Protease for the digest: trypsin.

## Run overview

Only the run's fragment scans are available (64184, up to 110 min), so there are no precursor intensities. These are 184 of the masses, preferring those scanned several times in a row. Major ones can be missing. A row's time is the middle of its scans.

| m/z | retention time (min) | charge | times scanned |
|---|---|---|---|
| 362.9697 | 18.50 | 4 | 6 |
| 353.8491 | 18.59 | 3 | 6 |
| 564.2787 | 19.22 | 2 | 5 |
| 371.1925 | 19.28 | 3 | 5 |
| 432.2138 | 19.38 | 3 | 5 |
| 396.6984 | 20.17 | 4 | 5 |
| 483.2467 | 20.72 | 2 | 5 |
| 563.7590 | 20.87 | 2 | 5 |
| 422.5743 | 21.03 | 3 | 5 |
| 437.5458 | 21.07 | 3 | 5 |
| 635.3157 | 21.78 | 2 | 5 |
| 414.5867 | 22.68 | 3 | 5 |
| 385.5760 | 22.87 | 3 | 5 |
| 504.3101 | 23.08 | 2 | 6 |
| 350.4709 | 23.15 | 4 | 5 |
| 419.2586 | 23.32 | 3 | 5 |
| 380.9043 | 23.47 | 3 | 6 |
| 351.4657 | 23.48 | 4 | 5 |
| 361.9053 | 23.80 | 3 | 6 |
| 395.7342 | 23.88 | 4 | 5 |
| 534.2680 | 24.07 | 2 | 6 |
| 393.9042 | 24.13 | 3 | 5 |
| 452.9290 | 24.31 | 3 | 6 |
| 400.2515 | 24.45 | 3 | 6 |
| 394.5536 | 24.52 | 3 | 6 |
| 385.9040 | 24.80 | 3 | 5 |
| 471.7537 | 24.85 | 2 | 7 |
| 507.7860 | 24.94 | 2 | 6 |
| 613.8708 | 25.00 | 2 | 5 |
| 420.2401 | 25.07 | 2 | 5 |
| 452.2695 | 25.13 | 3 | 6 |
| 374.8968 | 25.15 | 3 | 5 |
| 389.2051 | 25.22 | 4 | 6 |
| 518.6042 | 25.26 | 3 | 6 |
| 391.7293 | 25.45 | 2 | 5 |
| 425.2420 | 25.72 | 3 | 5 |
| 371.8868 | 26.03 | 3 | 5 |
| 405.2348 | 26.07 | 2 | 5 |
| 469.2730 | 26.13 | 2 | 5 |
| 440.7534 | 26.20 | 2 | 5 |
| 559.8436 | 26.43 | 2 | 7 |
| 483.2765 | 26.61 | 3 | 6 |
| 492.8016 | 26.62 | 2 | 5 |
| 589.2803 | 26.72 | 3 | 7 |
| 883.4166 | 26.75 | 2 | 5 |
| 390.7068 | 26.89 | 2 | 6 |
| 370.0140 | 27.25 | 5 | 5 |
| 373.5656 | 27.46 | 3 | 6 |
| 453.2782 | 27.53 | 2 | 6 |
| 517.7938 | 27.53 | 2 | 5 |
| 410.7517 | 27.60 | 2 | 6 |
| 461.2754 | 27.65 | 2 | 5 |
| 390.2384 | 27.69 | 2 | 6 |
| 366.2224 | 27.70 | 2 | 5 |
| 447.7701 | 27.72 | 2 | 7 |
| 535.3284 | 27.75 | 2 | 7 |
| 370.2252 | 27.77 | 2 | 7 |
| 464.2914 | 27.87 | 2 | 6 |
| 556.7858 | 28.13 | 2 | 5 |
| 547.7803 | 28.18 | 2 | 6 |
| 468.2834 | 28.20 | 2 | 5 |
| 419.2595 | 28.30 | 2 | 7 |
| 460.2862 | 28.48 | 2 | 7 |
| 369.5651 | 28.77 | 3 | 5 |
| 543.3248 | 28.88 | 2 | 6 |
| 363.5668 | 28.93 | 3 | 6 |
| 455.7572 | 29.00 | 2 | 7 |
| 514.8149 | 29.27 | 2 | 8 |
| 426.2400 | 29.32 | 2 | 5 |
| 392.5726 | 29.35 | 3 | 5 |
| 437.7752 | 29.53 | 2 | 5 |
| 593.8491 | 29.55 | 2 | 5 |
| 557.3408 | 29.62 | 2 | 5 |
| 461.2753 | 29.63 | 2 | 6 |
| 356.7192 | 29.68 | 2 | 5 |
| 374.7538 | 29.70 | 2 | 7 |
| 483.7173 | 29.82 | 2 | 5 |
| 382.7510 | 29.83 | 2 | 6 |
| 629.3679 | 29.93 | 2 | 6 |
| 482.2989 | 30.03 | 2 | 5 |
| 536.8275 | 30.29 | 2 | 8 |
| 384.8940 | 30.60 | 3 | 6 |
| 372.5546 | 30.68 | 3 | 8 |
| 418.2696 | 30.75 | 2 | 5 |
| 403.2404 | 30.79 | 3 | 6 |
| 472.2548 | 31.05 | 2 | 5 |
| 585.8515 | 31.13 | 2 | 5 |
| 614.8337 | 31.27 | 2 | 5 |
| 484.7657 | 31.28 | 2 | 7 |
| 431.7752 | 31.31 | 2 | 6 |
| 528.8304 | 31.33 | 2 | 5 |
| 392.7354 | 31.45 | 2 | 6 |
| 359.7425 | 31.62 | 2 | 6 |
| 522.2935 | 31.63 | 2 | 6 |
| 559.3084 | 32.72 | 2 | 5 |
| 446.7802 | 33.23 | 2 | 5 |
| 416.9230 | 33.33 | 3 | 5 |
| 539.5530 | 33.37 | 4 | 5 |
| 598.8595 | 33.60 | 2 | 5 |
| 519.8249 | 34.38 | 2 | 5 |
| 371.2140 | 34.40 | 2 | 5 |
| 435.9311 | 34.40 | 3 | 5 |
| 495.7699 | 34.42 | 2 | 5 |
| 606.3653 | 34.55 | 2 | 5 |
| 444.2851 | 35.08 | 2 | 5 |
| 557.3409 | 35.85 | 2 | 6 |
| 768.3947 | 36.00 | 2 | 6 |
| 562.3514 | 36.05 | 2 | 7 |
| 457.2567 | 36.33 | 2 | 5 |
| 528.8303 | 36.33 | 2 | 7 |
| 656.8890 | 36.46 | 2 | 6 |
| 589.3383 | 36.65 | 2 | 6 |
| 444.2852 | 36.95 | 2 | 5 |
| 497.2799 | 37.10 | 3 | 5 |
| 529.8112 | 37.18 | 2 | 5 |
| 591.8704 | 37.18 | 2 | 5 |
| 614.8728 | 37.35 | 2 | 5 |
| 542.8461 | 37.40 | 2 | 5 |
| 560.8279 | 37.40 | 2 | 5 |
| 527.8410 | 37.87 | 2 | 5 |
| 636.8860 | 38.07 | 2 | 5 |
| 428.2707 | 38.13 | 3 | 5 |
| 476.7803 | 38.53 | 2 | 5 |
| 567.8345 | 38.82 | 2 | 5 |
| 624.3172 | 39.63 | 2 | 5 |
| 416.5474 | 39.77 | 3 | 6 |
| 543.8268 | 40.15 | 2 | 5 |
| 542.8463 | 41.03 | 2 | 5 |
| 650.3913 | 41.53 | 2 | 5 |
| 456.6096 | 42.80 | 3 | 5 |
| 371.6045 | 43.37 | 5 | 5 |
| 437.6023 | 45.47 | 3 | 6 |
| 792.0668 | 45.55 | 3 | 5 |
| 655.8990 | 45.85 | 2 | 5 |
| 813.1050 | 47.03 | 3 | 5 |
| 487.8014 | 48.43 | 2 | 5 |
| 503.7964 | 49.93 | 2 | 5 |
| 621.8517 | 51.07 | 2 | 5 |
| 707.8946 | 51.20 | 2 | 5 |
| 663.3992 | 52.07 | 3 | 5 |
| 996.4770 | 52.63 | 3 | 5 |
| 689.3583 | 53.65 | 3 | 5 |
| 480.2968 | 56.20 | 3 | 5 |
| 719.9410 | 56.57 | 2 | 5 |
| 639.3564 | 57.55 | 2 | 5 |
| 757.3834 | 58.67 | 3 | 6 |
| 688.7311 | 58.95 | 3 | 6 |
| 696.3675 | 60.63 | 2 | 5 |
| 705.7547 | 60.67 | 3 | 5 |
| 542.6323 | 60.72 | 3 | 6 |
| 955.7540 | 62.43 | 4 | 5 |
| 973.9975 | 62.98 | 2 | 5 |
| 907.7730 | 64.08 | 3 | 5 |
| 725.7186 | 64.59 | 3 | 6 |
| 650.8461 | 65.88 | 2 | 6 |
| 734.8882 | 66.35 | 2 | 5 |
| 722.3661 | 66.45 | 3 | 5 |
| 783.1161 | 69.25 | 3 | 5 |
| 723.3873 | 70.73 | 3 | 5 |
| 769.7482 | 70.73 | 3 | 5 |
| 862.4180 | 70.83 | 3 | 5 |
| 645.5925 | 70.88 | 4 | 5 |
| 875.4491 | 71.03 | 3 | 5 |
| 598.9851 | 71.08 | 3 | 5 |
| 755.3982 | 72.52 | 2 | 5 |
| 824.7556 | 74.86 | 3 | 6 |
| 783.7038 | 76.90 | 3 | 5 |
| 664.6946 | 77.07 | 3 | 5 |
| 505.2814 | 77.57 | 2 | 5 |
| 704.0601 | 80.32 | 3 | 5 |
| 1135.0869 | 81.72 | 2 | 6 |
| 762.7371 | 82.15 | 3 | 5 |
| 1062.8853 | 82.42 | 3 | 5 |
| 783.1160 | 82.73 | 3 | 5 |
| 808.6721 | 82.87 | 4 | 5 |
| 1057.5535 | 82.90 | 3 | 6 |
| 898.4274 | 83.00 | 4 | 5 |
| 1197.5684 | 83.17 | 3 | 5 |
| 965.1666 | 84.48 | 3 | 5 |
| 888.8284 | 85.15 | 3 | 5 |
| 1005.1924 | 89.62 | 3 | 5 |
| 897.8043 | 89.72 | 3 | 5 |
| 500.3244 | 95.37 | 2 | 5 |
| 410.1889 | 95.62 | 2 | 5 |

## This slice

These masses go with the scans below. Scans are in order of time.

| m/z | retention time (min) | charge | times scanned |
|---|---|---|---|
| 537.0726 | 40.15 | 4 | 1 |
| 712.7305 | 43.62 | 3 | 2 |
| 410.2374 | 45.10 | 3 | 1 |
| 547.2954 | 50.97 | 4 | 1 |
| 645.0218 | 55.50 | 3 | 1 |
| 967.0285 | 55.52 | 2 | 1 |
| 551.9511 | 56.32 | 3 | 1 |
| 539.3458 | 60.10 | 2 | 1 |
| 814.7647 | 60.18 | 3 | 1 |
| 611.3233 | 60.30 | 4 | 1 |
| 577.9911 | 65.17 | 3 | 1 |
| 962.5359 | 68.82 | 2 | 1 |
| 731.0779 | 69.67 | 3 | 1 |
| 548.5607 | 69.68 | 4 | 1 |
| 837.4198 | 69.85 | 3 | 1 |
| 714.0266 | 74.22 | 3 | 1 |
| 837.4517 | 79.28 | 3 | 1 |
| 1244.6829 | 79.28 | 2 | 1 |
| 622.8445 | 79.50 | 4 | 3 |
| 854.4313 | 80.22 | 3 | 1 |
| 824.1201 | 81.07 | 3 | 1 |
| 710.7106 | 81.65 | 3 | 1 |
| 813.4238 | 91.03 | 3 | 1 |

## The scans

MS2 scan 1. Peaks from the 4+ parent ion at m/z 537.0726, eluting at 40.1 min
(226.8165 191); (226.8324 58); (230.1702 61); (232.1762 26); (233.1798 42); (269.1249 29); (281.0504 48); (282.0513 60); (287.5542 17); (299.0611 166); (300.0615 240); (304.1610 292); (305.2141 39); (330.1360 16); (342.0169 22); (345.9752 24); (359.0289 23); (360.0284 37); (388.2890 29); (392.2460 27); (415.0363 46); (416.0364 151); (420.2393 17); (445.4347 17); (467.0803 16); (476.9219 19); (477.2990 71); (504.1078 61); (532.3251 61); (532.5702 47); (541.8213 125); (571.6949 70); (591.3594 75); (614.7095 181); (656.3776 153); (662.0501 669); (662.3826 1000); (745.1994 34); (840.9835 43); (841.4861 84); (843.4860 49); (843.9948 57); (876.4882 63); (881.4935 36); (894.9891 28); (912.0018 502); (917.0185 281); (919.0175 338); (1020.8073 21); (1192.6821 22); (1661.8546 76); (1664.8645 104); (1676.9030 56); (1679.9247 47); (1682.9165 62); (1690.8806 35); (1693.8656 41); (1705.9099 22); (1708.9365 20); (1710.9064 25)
Putative IDs:
* [TMTpro]-SEK[TMTpro]EVVK[TMTpro]EER | firm
Labelled peaks: y2 304.1610 | cleaved tag 305.2141 | b1 392.2460 | b3²⁺ 477.2990 | y6²⁺ 532.3251 | precursor-H2O⁴⁺ 532.5702 | b4²⁺ 541.8213 | b7³⁺ 571.6949 | b5²⁺ 591.3594 | b8³⁺ 614.7095 | y7 1192.6821

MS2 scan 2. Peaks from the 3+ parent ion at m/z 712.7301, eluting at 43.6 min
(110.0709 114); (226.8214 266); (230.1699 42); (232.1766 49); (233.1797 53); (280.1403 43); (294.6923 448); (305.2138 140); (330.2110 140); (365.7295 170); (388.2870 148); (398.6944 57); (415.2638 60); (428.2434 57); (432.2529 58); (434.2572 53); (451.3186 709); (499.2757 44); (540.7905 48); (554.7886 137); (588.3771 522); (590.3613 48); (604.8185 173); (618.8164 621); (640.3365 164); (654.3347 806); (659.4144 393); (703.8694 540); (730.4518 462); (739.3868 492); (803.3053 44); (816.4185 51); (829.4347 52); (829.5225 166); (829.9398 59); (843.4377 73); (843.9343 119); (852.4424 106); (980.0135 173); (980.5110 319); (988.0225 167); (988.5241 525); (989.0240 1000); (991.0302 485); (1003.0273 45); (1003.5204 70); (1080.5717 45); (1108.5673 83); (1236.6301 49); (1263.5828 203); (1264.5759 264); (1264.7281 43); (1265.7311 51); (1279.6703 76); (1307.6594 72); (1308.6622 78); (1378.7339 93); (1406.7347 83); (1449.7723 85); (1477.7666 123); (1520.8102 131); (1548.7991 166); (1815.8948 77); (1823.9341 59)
Putative IDs:
* [TMTpro]-ERGEGFQQAVAAHK[TMTpro] | firm
Labelled peaks: immonium H 110.0709 | internal AAH 280.1403 | y2²⁺ 294.6923 | cleaved tag 305.2138 | y3²⁺ 330.2110 | y4²⁺ 365.7295 | y5²⁺ 415.2638 | b1 434.2572 | y1 451.3186 | b7²⁺ 554.7886 | y2 588.3771 | b2 590.3613 | b8²⁺ 618.8164 | b9²⁺ 654.3347 | y3 659.4144 | b10²⁺ 703.8694 | y4 730.4518 | b11²⁺ 739.3868 | b5-NH3 816.4185 | y5 829.5225 | b13²⁺ 843.4377 | b13²⁺ isotope 843.9343 | b6 980.5110 | a7 1080.5717 | b7 1108.5673 | b8 1236.6301 | a9 1279.6703 | b9 1307.6594 | b9 isotope 1308.6622 | a10 1378.7339 | b10 1406.7347 | a11 1449.7723 | b11 1477.7666 | a12 1520.8102 | b12 1548.7991

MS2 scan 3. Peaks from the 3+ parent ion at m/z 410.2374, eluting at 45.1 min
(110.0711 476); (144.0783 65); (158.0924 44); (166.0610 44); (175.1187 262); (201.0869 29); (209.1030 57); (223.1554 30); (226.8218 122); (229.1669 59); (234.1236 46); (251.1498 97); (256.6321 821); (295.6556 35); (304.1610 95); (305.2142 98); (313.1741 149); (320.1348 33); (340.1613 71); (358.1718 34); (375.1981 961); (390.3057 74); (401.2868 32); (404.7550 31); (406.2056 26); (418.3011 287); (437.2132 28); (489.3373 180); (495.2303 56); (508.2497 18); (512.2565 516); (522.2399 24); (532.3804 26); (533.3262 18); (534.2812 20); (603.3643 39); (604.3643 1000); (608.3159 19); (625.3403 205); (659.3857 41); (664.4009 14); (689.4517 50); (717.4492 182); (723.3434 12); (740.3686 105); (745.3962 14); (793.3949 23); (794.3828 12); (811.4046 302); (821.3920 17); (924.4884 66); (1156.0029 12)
Putative IDs:
* [TMTpro]-LADLHAER | firm
Labelled peaks: immonium H 110.0711 | y1-NH3 158.0924 | y1 175.1187 | internal AE 201.0869 | internal HA 209.1030 | internal LH-CO 223.1554 | internal LH 251.1498 | y4²⁺ 256.6321 | y2 304.1610 | cleaved tag 305.2142 | y5²⁺ 313.1741 | y3-NH3 358.1718 | y3 375.1981 | a1 390.3057 | y7²⁺ 406.2056 | b1 418.3011 | internal ADLH 437.2132 | b2 489.3373 | y4-NH3 495.2303 | y4 512.2565 | b3 604.3643 | y5-NH3 608.3159 | y5 625.3403 | a4 689.4517 | b4 717.4492 | y6-NH3 723.3434 | y6 740.3686 | y7-H2O 793.3949 | y7-NH3 794.3828 | y7 811.4046

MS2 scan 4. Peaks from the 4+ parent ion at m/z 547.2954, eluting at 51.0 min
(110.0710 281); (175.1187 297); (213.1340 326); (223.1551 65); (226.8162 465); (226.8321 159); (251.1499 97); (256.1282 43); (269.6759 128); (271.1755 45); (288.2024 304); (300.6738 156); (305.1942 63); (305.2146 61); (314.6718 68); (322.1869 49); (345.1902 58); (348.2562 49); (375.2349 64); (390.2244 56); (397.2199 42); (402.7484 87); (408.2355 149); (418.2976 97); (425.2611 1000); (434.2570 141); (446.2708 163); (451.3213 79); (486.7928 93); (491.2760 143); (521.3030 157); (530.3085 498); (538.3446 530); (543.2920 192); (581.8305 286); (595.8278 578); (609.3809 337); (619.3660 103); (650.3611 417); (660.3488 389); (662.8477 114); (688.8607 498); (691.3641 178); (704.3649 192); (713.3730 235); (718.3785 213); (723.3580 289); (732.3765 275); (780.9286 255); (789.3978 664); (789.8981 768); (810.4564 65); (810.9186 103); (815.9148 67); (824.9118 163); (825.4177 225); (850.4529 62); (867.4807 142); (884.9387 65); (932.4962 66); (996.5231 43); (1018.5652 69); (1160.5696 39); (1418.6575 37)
Putative IDs:
* [TMTpro]-LETRPASMEGSNAIHIR | firm
Labelled peaks: immonium H 110.0710 | y1 175.1187 | y3²⁺ 213.1340 | internal IH-CO 223.1551 | internal IH 251.1499 | internal PAS 256.1282 | y4²⁺ 269.6759 | y2-NH3 271.1755 | y2 288.2024 | y5²⁺ 305.1942 | cleaved tag 305.2146 | internal AIH 322.1869 | y7-NH3²⁺ 397.2199 | b4²⁺ 402.7484 | y3-NH3 408.2355 | b1 418.2976 | y3 425.2611 | b6²⁺ 486.7928 | b7-H2O²⁺ 521.3030 | b7²⁺ 530.3085 | y4 538.3446 | b8²⁺ 595.8278 | y5 609.3809 | b9²⁺ 660.3488 | b10²⁺ 688.8607 | b11²⁺ 732.3765 | b12²⁺ 789.3978 | b12²⁺ isotope 789.8981 | y7 810.4564 | b13-H2O²⁺ 815.9148 | b13²⁺ 824.9118 | b13²⁺ isotope 825.4177 | y8-NH3 850.4529 | y8 867.4807 | y16²⁺ 884.9387 | y9 996.5231

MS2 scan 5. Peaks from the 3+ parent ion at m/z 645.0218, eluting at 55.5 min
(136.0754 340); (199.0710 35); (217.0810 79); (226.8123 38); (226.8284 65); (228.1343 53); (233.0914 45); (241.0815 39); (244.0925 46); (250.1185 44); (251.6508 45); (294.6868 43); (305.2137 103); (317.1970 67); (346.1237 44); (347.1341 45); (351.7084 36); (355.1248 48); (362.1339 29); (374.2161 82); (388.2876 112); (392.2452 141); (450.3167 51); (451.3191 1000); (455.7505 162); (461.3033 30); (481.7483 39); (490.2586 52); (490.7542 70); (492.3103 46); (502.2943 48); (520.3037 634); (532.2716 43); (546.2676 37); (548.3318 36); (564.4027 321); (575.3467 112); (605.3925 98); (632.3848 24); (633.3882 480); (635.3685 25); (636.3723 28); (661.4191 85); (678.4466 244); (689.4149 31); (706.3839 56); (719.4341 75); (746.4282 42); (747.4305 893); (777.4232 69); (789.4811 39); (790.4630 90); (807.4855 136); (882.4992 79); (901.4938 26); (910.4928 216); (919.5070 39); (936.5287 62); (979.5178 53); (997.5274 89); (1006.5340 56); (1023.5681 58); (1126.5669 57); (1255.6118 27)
Putative IDs:
* [TMTpro]-SQLNYSEENLK[TMTpro] | firm
Labelled peaks: immonium Y 136.0754 | internal SE-H2O 199.0710 | internal SE 217.0810 | internal LN 228.1343 | internal EN 244.0925 | cleaved tag 305.2137 | internal SEE 346.1237 | b1 392.2452 | y1 451.3191 | a2 492.3103 | b2-H2O 502.2943 | b2 520.3037 | y2 564.4027 | a3 605.3925 | b3 633.3882 | y3-NH3 661.4191 | y3 678.4466 | a4 719.4341 | b4 747.4305 | y4-H2O 789.4811 | y4-NH3 790.4630 | y4 807.4855 | a5 882.4992 | b5 910.4928 | y5-NH3 919.5070 | y5 936.5287 | b6-H2O 979.5178 | b6 997.5274 | y6-NH3 1006.5340 | y6 1023.5681 | b7 1126.5669 | b8 1255.6118

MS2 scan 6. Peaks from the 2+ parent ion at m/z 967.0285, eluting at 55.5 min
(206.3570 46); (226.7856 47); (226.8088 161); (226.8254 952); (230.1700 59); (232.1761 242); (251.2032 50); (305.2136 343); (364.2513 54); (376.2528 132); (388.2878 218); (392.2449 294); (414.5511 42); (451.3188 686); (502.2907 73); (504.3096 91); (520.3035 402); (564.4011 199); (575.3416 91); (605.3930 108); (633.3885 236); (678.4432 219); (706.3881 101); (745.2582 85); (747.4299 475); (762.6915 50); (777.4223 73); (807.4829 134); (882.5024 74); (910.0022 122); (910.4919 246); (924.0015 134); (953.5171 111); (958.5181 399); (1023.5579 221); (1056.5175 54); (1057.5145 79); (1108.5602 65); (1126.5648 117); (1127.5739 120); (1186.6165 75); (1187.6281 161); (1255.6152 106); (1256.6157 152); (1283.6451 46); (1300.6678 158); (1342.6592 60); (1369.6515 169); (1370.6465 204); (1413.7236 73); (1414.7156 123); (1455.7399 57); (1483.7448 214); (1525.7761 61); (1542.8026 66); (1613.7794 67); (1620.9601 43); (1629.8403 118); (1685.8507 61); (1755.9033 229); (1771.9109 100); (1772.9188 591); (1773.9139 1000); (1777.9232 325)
The same neutral mass as scan 5, in a different charge state and at about the same time. The peaks in common include scan 5's b5, b7, b8, y1, y2, y3, y4 and y6.
Putative IDs:
* [TMTpro]-SQLNYSEENLK[TMTpro] | firm
Labelled peaks: cleaved tag 305.2136 | a1 364.2513 | b1 392.2449 | y1 451.3188 | b2-H2O 502.2907 | b2 520.3035 | y2 564.4011 | a3 605.3930 | b3 633.3885 | y3 678.4432 | b4 747.4299 | y4 807.4829 | a5 882.5024 | b5 910.4919 | precursor-NH3²⁺ 958.5181 | y6 1023.5579 | b7-H2O 1108.5602 | b7 1126.5648 | b7 isotope 1127.5739 | y7 1186.6165 | b8 1255.6152 | b8 isotope 1256.6157 | y8-NH3 1283.6451 | y8 1300.6678 | b9 1369.6515 | b9 isotope 1370.6465

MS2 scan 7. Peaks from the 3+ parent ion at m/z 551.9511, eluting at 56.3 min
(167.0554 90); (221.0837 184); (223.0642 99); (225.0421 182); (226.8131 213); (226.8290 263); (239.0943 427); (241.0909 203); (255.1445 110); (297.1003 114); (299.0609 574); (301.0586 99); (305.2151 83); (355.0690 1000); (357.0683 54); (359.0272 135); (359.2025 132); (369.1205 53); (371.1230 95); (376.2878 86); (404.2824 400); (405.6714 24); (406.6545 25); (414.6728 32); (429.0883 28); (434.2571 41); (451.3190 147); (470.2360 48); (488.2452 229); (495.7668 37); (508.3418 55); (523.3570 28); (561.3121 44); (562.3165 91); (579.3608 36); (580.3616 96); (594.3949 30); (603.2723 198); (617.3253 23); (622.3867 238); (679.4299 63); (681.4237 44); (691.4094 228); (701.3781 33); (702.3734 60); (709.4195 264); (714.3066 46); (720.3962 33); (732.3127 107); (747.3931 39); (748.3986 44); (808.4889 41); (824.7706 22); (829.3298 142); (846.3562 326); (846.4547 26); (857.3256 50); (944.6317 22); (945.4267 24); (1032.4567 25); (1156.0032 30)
Putative IDs:
* [TMTpro]-VFASVNEDESPR | firm
Labelled peaks: y2-NH3 255.1445 | cleaved tag 305.2151 | y3 359.2025 | a1 376.2878 | b1 404.2824 | y7-H2O²⁺ 414.6728 | y4-H2O 470.2360 | y4 488.2452 | a2 523.3570 | a3 594.3949 | y5 603.2723 | b3 622.3867 | a4 681.4237 | b4-H2O 691.4094 | b4 709.4195 | y6-H2O 714.3066 | y6 732.3127 | b5 808.4889 | y7-NH3 829.3298 | y7 846.3562 | y8 945.4267 | y9 1032.4567

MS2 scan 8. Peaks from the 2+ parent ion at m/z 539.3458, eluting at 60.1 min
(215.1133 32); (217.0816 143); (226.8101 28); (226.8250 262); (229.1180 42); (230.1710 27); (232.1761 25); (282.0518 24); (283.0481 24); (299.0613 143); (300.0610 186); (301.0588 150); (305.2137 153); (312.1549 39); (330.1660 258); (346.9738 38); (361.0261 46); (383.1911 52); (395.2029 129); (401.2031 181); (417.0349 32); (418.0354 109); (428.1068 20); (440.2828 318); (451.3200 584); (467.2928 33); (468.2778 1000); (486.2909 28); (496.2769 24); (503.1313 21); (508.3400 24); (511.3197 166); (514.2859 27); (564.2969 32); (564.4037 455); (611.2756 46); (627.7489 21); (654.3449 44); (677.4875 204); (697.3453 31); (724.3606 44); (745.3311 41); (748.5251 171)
Putative IDs:
* TDIALIK[TMTpro] | firm
Labelled peaks: b2 217.0816 | cleaved tag 305.2137 | b3-H2O 312.1549 | b3 330.1660 | b4-H2O 383.1911 | b4 401.2031 | y1 451.3200 | a5 486.2909 | b5-H2O 496.2769 | b5 514.2859 | y2 564.4037 | y3 677.4875 | y4 748.5251

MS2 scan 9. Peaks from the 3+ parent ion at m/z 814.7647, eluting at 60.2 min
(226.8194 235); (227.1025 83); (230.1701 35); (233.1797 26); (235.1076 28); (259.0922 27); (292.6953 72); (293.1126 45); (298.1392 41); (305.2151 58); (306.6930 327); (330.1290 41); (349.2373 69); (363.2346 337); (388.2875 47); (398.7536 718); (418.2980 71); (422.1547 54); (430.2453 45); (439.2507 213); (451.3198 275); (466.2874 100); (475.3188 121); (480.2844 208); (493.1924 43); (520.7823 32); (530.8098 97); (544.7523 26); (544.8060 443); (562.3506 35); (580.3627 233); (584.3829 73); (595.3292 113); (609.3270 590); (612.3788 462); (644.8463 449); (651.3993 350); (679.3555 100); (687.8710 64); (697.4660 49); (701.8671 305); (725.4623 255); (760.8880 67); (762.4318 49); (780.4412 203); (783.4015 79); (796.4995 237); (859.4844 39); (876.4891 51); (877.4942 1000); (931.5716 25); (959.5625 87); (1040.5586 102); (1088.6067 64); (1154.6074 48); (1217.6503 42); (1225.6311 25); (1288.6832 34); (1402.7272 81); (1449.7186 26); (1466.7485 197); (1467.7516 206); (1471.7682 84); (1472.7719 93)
Putative IDs:
* [TMTpro]-IGHIAYEEANYPEAEK[TMTpro] | firm
Labelled peaks: internal PE 227.1025 | internal AY 235.1076 | internal EE 259.0922 | internal YE 293.1126 | internal PEA 298.1392 | cleaved tag 305.2151 | b3²⁺ 306.6930 | internal EEA 330.1290 | b4²⁺ 363.2346 | b5²⁺ 398.7536 | b1 418.2980 | internal YEE 422.1547 | y5-H2O²⁺ 430.2453 | y5²⁺ 439.2507 | y1 451.3198 | b2 475.3188 | b6²⁺ 480.2844 | internal AYEE 493.1924 | y6²⁺ 520.7823 | b7²⁺ 544.8060 | y2-H2O 562.3506 | y2 580.3627 | a3 584.3829 | b8²⁺ 609.3270 | b3 612.3788 | b9²⁺ 644.8463 | y3 651.3993 | a4 697.4660 | b10²⁺ 701.8671 | b4 725.4623 | y4-H2O 762.4318 | y4 780.4412 | b11²⁺ 783.4015 | b5 796.4995 | y5-H2O 859.4844 | y5 877.4942 | a6 931.5716 | b6 959.5625 | y6 1040.5586 | b7 1088.6067 | y7 1154.6074 | b8 1217.6503 | y8 1225.6311 | b9 1288.6832 | b10 1402.7272

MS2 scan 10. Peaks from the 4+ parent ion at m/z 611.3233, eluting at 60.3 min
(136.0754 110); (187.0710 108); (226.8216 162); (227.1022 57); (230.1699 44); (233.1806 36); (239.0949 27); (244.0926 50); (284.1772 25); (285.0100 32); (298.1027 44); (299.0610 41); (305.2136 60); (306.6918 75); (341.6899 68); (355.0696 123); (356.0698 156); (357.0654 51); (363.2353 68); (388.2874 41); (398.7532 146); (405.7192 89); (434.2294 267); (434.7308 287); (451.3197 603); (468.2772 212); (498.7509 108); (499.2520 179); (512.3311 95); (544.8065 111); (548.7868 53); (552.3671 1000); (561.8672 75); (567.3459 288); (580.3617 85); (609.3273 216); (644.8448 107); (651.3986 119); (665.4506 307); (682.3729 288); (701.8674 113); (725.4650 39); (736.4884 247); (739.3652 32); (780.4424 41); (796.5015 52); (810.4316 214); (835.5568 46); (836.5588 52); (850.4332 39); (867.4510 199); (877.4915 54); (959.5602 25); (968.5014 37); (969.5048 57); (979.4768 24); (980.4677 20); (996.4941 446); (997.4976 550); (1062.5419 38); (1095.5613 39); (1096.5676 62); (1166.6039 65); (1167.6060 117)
Same neutral mass as scan 9, at another charge and at about the same time. Shared peaks include scan 9's b8²⁺, b9²⁺, b10²⁺, y1, y2, y3, y4 and y5.
Putative IDs:
* [TMTpro]-IGHIAYEEANYPEAEK[TMTpro] | firm
Labelled peaks: immonium Y 136.0754 | cleaved tag 305.2136 | b3²⁺ 306.6918 | b4²⁺ 363.2353 | b5²⁺ 398.7532 | y1 451.3197 | b7²⁺ 544.8065 | y2 580.3617 | b8²⁺ 609.3273 | b9²⁺ 644.8448 | y3 651.3986 | b10²⁺ 701.8674 | b4 725.4650 | y4 780.4424 | b5 796.5015 | y5 877.4915 | b6 959.5602 | b15²⁺ 996.4941
Likely also present: [TMTpro]-YVDQGEVAITK[TMTpro] (3+, m/z 611.02): y2 552.3671 | b2 567.3459 | y3 665.4506 | b3 682.3729 | y4 736.4884 | b4 810.4316 | y5 835.5568 | b5 867.4510 | b7 1095.5613 | b8 1166.6039

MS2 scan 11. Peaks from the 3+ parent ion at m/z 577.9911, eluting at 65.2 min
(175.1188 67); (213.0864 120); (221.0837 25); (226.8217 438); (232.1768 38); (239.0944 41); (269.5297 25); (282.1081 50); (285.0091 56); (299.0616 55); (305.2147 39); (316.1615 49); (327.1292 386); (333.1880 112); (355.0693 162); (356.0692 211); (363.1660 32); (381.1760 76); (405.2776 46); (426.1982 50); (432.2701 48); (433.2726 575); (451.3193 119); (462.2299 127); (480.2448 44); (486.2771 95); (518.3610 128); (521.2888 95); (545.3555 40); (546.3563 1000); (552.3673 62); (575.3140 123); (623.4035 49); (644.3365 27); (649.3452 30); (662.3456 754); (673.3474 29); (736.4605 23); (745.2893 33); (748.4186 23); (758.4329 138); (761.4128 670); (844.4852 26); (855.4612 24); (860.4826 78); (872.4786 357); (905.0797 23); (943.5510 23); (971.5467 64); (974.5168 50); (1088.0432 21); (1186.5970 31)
Putative IDs:
* [TMTpro]-QIPN[Deamidated]NVVSLESAR | good
Labelled peaks: y1 175.1188 | internal PN[Deamidated] 213.0864 | cleaved tag 305.2147 | y3-NH3 316.1615 | internal PN[Deamidated]N 327.1292 | y3 333.1880 | a1 405.2776 | internal PN[Deamidated]NV 426.1982 | b1 433.2726 | y4 462.2299 | a2 518.3610 | b2 546.3563 | y5 575.3140 | y6-H2O 644.3365 | y6 662.3456 | b4 758.4329 | y7 761.4128 | a5 844.4852 | y8 860.4826 | b5 872.4786 | a6 943.5510 | b6 971.5467 | y9 974.5168 | y11 1186.5970

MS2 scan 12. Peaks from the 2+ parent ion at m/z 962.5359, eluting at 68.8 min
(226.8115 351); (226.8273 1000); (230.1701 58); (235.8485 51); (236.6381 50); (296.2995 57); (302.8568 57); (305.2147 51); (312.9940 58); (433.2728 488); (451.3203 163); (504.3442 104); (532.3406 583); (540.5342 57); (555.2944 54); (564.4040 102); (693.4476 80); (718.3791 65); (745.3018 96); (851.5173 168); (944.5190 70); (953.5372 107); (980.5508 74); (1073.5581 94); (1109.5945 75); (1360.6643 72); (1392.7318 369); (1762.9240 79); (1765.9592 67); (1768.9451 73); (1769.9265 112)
Putative IDs:
* [TMTpro]-QVPWEEGTEIK[TMTpro] | firm
Labelled peaks: cleaved tag 305.2147 | b1 433.2728 | y1 451.3203 | a2 504.3442 | b2 532.3406 | y2 564.4040 | y3 693.4476 | y5 851.5173 | b5 944.5190 | precursor-H2O²⁺ 953.5372 | y6 980.5508 | b6 1073.5581 | y7 1109.5945 | b9 1360.6643 | y9 1392.7318

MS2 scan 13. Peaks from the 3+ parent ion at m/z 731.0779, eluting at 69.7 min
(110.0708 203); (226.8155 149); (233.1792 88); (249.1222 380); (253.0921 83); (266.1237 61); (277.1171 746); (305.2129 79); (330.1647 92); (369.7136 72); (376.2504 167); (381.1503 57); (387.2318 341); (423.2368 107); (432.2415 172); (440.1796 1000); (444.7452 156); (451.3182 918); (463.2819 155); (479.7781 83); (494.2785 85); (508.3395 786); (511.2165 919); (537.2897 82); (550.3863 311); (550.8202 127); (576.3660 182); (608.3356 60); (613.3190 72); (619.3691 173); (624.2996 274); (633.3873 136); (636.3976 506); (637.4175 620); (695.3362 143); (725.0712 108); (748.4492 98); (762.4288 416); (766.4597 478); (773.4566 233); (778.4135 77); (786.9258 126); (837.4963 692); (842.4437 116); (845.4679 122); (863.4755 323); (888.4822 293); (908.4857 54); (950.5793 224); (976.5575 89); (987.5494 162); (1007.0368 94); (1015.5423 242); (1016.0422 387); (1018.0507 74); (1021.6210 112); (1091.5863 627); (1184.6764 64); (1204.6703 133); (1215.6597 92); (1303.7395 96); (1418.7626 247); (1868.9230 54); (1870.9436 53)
Putative IDs:
* [TMTpro]-ASLGETIDIVDHQGK[TMTpro] | firm
Labelled peaks: immonium H 110.0708 | internal DH 253.0921 | internal HQ 266.1237 | cleaved tag 305.2129 | internal TID 330.1647 | b1 376.2504 | internal DHQ 381.1503 | y4²⁺ 387.2318 | y5²⁺ 444.7452 | y1 451.3182 | b2 463.2819 | y6²⁺ 494.2785 | y2 508.3395 | y7²⁺ 550.8202 | b3 576.3660 | y8²⁺ 608.3356 | y3-NH3 619.3691 | b4 633.3873 | y3 636.3976 | precursor-H2O³⁺ 725.0712 | b5 762.4288 | y4 773.4566 | b12²⁺ 778.4135 | b13²⁺ 842.4437 | b6-H2O 845.4679 | b6 863.4755 | y5 888.4822 | y14²⁺ 908.4857 | b7 976.5575 | y6 987.5494 | b8 1091.5863 | b9 1204.6703 | y8 1215.6597 | b10 1303.7395 | b11 1418.7626

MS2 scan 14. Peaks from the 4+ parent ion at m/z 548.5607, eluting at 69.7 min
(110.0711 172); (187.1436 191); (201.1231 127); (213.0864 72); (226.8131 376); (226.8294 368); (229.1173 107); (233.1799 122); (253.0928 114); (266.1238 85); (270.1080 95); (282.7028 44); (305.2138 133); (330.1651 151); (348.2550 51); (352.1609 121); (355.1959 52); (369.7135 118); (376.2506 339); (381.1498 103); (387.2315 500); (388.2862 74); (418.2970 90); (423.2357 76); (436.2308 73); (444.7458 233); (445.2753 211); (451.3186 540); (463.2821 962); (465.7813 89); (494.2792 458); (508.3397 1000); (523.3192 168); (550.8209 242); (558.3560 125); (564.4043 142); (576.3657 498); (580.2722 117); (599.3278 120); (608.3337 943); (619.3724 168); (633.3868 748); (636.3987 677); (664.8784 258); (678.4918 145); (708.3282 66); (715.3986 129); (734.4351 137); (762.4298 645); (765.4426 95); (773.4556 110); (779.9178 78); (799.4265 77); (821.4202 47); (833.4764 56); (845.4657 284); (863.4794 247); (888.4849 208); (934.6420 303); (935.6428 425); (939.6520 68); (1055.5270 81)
The same neutral mass as scan 13, at another charge and at about the same time. Recurring here: that scan's y3, y4, y4²⁺, y5, y5²⁺, y6²⁺, y7²⁺ and y8²⁺.
Putative IDs:
* [TMTpro]-ASLGETIDIVDHQGK[TMTpro] | firm
Labelled peaks: immonium H 110.0711 | internal SL 201.1231 | internal ID 229.1173 | internal DH 253.0928 | internal HQ 266.1238 | cleaved tag 305.2138 | internal TID 330.1651 | a1 348.2550 | internal VDH 352.1609 | b1 376.2506 | internal DHQ 381.1498 | y4²⁺ 387.2315 | y5-NH3²⁺ 436.2308 | y5²⁺ 444.7458 | b2-H2O 445.2753 | y1 451.3186 | b2 463.2821 | y6²⁺ 494.2792 | y2 508.3397 | y7²⁺ 550.8209 | b3-H2O 558.3560 | b3 576.3657 | y8-H2O²⁺ 599.3278 | y8²⁺ 608.3337 | y3-NH3 619.3724 | b4 633.3868 | y3 636.3987 | y9²⁺ 664.8784 | y10²⁺ 715.3986 | a5 734.4351 | b5 762.4298 | y4 773.4556 | y11²⁺ 779.9178 | y12-H2O²⁺ 799.4265 | b6-H2O 845.4657 | b6 863.4794 | y5 888.4849

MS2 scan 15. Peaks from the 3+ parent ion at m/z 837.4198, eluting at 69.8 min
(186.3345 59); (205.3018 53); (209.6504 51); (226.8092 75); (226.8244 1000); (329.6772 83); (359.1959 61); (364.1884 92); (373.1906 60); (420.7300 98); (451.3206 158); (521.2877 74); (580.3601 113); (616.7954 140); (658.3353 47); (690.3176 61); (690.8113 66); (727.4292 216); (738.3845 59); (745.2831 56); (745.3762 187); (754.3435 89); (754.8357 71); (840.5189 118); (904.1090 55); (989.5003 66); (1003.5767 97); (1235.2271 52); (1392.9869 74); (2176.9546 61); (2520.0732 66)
Putative IDs:
* [TMTpro]-TDHSIMQDM[Oxidation]QYIFEK[TMTpro] | firm
Labelled peaks: b3²⁺ 329.6772 | b4-H2O²⁺ 364.1884 | b4²⁺ 373.1906 | b5-H2O²⁺ 420.7300 | y1 451.3206 | b2 521.2877 | y2 580.3601 | b8²⁺ 616.7954 | b9²⁺ 690.3176 | y3 727.4292 | b4 745.3762 | b10²⁺ 754.3435 | y4 840.5189 | b6 989.5003 | y5 1003.5767

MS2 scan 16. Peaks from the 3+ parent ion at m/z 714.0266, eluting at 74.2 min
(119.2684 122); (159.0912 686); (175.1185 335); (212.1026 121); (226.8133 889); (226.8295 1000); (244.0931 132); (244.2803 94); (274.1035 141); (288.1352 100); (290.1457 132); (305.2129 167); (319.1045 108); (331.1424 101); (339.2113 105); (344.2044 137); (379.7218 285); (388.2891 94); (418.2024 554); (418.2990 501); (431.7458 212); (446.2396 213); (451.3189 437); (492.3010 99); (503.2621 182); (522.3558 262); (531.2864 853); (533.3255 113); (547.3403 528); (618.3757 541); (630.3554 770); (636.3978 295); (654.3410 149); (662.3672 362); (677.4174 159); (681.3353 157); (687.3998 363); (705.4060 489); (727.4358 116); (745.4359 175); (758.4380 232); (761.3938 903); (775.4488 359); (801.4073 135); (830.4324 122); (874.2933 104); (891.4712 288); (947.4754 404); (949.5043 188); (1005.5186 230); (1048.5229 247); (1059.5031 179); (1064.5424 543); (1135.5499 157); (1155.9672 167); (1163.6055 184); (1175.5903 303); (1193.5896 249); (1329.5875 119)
Putative IDs:
* [TMTpro]-LEASADGGSTWMVIQDR | firm
Labelled peaks: immonium W 159.0912 | y1 175.1185 | internal QD 244.0931 | internal SAD 274.1035 | internal TW 288.1352 | y2 290.1457 | cleaved tag 305.2129 | y3 418.2024 | b1 418.2990 | y4 531.2864 | b2 547.3403 | b3 618.3757 | y5 630.3554 | a4 677.4174 | b4-H2O 687.3998 | b4 705.4060 | b5-H2O 758.4380 | y6 761.3938 | b6 891.4712 | y7 947.4754 | b8 1005.5186 | y8 1048.5229 | y9 1135.5499 | b10-H2O 1175.5903 | b10 1193.5896

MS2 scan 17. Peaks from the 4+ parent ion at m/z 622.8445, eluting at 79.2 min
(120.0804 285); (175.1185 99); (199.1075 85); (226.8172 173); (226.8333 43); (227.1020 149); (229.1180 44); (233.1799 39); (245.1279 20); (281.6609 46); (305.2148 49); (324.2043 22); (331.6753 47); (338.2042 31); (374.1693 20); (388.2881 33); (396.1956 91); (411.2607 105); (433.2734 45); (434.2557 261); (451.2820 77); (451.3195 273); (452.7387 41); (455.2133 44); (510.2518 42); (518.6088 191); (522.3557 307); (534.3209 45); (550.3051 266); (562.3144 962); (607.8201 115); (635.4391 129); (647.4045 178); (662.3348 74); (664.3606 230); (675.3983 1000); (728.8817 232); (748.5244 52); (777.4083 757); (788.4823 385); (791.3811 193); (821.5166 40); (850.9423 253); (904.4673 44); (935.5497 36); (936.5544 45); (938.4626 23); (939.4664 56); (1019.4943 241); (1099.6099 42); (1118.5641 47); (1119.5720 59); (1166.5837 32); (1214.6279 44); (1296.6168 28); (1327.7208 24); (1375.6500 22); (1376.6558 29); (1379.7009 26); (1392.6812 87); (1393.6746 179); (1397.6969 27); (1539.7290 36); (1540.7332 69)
Putative IDs:
* [TMTpro]-EQIIFPEIDYDK[TMTpro]VDR | firm
Labelled peaks: immonium F 120.0804 | y1 175.1185 | internal PE-CO 199.1075 | internal PE 227.1020 | internal ID 229.1180 | internal FP 245.1279 | cleaved tag 305.2148 | internal FPE 374.1693 | y4²⁺ 411.2607 | b1 434.2557 | internal PEID 455.2133 | y10³⁺ 518.6088 | a2 534.3209 | y6²⁺ 550.3051 | b2 562.3144 | y7²⁺ 607.8201 | a3 647.4045 | y8²⁺ 664.3606 | b3 675.3983 | y9²⁺ 728.8817 | y10²⁺ 777.4083 | b4 788.4823 | y4 821.5166 | y11²⁺ 850.9423 | b5 935.5497 | y6 1099.6099 | y7 1214.6279 | y8 1327.7208

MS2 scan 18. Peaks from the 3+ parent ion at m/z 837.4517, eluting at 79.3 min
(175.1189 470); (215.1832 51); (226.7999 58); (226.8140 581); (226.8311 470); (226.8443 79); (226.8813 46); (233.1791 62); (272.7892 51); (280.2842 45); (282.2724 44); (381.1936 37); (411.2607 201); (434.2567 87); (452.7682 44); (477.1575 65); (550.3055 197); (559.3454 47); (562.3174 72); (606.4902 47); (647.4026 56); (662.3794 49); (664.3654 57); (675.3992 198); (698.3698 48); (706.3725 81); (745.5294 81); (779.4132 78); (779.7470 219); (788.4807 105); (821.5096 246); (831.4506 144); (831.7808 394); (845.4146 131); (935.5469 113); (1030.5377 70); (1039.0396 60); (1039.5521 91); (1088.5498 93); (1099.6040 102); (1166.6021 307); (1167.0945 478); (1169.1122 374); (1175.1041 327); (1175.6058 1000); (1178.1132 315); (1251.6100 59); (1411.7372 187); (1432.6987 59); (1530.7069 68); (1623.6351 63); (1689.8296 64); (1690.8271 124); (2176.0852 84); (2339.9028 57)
Compared with scan 17, this peptide measures about 21.98 Da heavier. The peaks in common include scan 17's b4, b5, y1, y4, y4²⁺, y6, y6²⁺ and y8²⁺.
Putative IDs:
* [TMTpro]-EQIIFPEIDYDK[TMTpro]VDR + a sodium ion in place of a proton (+21.982 Da) (site open) | good
Labelled peaks: y1 175.1189 | y4²⁺ 411.2607 | b1 434.2567 | y6²⁺ 550.3055 | b2 562.3174 | a3 647.4026 | y8²⁺ 664.3654 | b3 675.3992 | b4 788.4807 | y4 821.5096 | precursor-H2O³⁺ 831.4506 | precursor-NH3³⁺ 831.7808 | b5 935.5469 | y14-NH3²⁺ 1030.5377 | y14²⁺ 1039.0396 | y6 1099.6040 | b7-NH3 1166.6021 | b9 1411.7372 | b11 1689.8296 | b11 isotope 1690.8271

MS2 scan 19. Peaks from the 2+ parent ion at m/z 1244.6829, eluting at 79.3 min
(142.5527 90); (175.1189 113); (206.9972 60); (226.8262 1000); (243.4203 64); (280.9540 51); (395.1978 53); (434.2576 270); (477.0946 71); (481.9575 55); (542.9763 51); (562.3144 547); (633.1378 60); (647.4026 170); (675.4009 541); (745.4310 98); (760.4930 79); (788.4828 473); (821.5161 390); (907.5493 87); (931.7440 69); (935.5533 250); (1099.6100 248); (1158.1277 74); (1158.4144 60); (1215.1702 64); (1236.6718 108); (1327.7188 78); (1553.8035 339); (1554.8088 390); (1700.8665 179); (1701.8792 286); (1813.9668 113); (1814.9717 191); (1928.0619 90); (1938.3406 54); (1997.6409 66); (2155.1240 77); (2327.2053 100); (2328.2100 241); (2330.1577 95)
Same neutral mass as scan 17, in a different charge state and at about the same time. Shared peaks include that scan's b2, b3, b4, b5, y1, y4, y6 and y8.
Putative IDs:
* [TMTpro]-EQIIFPEIDYDK[TMTpro]VDR | firm
Labelled peaks: y1 175.1189 | b1 434.2576 | b2 562.3144 | a3 647.4026 | b3 675.4009 | a4 760.4930 | b4 788.4828 | y4 821.5161 | b5 935.5533 | y6 1099.6100 | y8 1327.7188 | y10 1553.8035 | y10 isotope 1554.8088 | y12 1813.9668 | y12 isotope 1814.9717

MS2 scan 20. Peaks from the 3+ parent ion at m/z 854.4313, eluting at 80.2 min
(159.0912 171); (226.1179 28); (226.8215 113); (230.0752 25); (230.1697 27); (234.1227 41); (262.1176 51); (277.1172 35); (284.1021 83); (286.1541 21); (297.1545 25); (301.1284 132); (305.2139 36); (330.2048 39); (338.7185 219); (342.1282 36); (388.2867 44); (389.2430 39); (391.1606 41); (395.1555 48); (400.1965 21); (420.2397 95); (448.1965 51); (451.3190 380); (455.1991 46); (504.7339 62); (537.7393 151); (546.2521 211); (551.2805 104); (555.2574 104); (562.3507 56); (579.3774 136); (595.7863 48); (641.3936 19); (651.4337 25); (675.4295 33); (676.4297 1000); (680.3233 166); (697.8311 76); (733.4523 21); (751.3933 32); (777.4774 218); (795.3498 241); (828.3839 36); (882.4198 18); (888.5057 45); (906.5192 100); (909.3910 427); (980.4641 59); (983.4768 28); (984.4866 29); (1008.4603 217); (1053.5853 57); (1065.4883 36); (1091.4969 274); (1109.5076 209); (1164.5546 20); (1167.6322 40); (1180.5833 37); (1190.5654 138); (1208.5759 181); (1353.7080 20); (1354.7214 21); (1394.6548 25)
Putative IDs:
* [TMTpro]-DMEDNVTVWNFETPQK[TMTpro] | firm
Labelled peaks: immonium W 159.0912 | internal PQ 226.1179 | internal DN 230.0752 | internal NF-CO 234.1227 | internal NF 262.1176 | internal FE 277.1172 | internal VW 286.1541 | internal WN 301.1284 | cleaved tag 305.2139 | y3-NH3²⁺ 330.2048 | y3²⁺ 338.7185 | y4²⁺ 389.2430 | internal NFE 391.1606 | internal VWN 400.1965 | b1 420.2397 | internal WNF 448.1965 | y1 451.3190 | b2 551.2805 | y2-NH3 562.3507 | y2 579.3774 | y3 676.4297 | b3 680.3233 | y4 777.4774 | b4 795.3498 | y5-H2O 888.5057 | y5 906.5192 | b5 909.3910 | a6 980.4641 | b6 1008.4603 | y6 1053.5853 | b7-H2O 1091.4969 | b7 1109.5076 | y7 1167.6322 | a8 1180.5833 | b8-H2O 1190.5654 | b8 1208.5759 | y8 1353.7080 | y8 isotope 1354.7214 | b9 1394.6548

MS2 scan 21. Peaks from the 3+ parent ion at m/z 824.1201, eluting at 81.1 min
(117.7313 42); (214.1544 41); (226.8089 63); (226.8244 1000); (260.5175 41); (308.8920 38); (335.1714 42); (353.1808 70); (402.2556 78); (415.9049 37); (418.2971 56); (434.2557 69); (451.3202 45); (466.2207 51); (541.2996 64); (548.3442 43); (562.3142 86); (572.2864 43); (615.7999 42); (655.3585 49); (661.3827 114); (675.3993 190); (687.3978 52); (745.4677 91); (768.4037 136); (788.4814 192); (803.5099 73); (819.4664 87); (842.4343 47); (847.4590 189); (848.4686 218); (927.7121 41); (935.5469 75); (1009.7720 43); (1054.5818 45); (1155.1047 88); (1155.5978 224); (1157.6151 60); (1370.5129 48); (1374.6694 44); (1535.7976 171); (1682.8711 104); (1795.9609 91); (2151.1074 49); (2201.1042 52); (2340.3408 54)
Compared with scan 17, the neutral mass is about 18.01 Da lighter. The peaks in common include that scan's b1, b2, b3, b4 and b5. Moved by the same mass, divided by the ion's charge: that scan's y4 to 803.5099, y4²⁺ to 402.2556, y6²⁺ to 541.2996, y8²⁺ to 655.3585, y10²⁺ to 768.4037.
Putative IDs:
* [TMTpro]-EQIIFPEIDYDK[TMTpro]VD[Dehydrated]R | good
Labelled peaks: y4²⁺ 402.2556 | b1 434.2557 | y6²⁺ 541.2996 | b2 562.3142 | y8²⁺ 655.3585 | b3 675.3993 | y10²⁺ 768.4037 | b4 788.4814 | y4 803.5099 | b5 935.5469 | y10 1535.7976 | y11 1682.8711 | y12 1795.9609

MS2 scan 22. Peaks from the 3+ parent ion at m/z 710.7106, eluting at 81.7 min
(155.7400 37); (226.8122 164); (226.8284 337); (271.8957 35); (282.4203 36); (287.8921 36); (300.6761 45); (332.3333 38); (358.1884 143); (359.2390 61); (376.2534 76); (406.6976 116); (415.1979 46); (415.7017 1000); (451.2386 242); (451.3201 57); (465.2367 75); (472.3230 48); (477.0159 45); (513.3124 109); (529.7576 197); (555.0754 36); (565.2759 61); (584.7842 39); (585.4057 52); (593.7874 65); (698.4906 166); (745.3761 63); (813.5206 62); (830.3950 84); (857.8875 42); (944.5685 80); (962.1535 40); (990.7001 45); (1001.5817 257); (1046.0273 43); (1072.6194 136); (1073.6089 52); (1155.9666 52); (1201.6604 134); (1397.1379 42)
Putative IDs:
* [TMTpro]-AHSDDVEAGMDLILIAR | firm
Labelled peaks: b3²⁺ 300.6761 | b4²⁺ 358.1884 | y3 359.2390 | b1 376.2534 | b5-H2O²⁺ 406.6976 | b5²⁺ 415.7017 | b6²⁺ 465.2367 | y4 472.3230 | b2 513.3124 | b7²⁺ 529.7576 | b8²⁺ 565.2759 | b9-H2O²⁺ 584.7842 | y5 585.4057 | b9²⁺ 593.7874 | y6 698.4906 | y7 813.5206 | b5 830.3950 | y8 944.5685 | y9 1001.5817 | y10 1072.6194 | y11 1201.6604

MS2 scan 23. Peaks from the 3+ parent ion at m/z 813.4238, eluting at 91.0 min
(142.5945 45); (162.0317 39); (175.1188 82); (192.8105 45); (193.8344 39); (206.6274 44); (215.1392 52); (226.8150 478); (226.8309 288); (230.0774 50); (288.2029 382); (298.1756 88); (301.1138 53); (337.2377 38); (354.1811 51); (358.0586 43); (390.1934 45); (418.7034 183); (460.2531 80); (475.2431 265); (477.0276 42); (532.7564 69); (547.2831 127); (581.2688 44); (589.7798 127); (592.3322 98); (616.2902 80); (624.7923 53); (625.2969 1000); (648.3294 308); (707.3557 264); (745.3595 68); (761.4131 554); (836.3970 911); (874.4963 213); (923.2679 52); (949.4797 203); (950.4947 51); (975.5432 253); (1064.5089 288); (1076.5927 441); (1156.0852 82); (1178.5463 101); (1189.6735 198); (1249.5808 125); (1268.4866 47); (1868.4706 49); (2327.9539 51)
Putative IDs:
* [TMTpro]-ASEDEIDNALTTLITSGDLR | firm
Labelled peaks: y1 175.1188 | internal LT 215.1392 | internal DN 230.0774 | y2 288.2029 | internal DNA 301.1138 | y4 460.2531 | y5 547.2831 | b3 592.3322 | y6 648.3294 | b4 707.3557 | y7 761.4131 | b5 836.3970 | y8 874.4963 | b6 949.4797 | y9 975.5432 | b7 1064.5089 | y10 1076.5927 | b8 1178.5463 | y11 1189.6735 | b9 1249.5808

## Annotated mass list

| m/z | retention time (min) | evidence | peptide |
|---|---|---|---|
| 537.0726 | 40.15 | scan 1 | [TMTpro]-SEK[TMTpro]EVVK[TMTpro]EER |
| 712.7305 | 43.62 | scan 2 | [TMTpro]-ERGEGFQQAVAAHK[TMTpro] |
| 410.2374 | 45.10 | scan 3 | [TMTpro]-LADLHAER |
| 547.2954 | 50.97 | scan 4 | [TMTpro]-LETRPASMEGSNAIHIR |
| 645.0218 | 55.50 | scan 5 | [TMTpro]-SQLNYSEENLK[TMTpro] |
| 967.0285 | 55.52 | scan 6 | [TMTpro]-SQLNYSEENLK[TMTpro] |
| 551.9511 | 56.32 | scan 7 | [TMTpro]-VFASVNEDESPR |
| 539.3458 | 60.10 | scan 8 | TDIALIK[TMTpro] |
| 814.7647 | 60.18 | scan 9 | [TMTpro]-IGHIAYEEANYPEAEK[TMTpro] |
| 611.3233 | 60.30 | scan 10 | [TMTpro]-IGHIAYEEANYPEAEK[TMTpro] |
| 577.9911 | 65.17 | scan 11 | [TMTpro]-QIPN[Deamidated]NVVSLESAR |
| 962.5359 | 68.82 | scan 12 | [TMTpro]-QVPWEEGTEIK[TMTpro] |
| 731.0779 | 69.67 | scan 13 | [TMTpro]-ASLGETIDIVDHQGK[TMTpro] |
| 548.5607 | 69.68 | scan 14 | [TMTpro]-ASLGETIDIVDHQGK[TMTpro] |
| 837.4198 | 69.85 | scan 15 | [TMTpro]-TDHSIMQDM[Oxidation]QYIFEK[TMTpro] |
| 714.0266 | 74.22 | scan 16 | [TMTpro]-LEASADGGSTWMVIQDR |
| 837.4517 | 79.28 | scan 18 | [TMTpro]-EQIIFPEIDYDK[TMTpro]VDR with a sodium ion in place of a proton (+21.982 Da); the site is not settled |
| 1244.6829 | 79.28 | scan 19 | [TMTpro]-EQIIFPEIDYDK[TMTpro]VDR |
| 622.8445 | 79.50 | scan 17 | [TMTpro]-EQIIFPEIDYDK[TMTpro]VDR |
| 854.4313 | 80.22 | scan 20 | [TMTpro]-DMEDNVTVWNFETPQK[TMTpro] |
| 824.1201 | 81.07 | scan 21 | [TMTpro]-EQIIFPEIDYDK[TMTpro]VD[Dehydrated]R |
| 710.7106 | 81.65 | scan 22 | [TMTpro]-AHSDDVEAGMDLILIAR |
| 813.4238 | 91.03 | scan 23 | [TMTpro]-ASEDEIDNALTTLITSGDLR |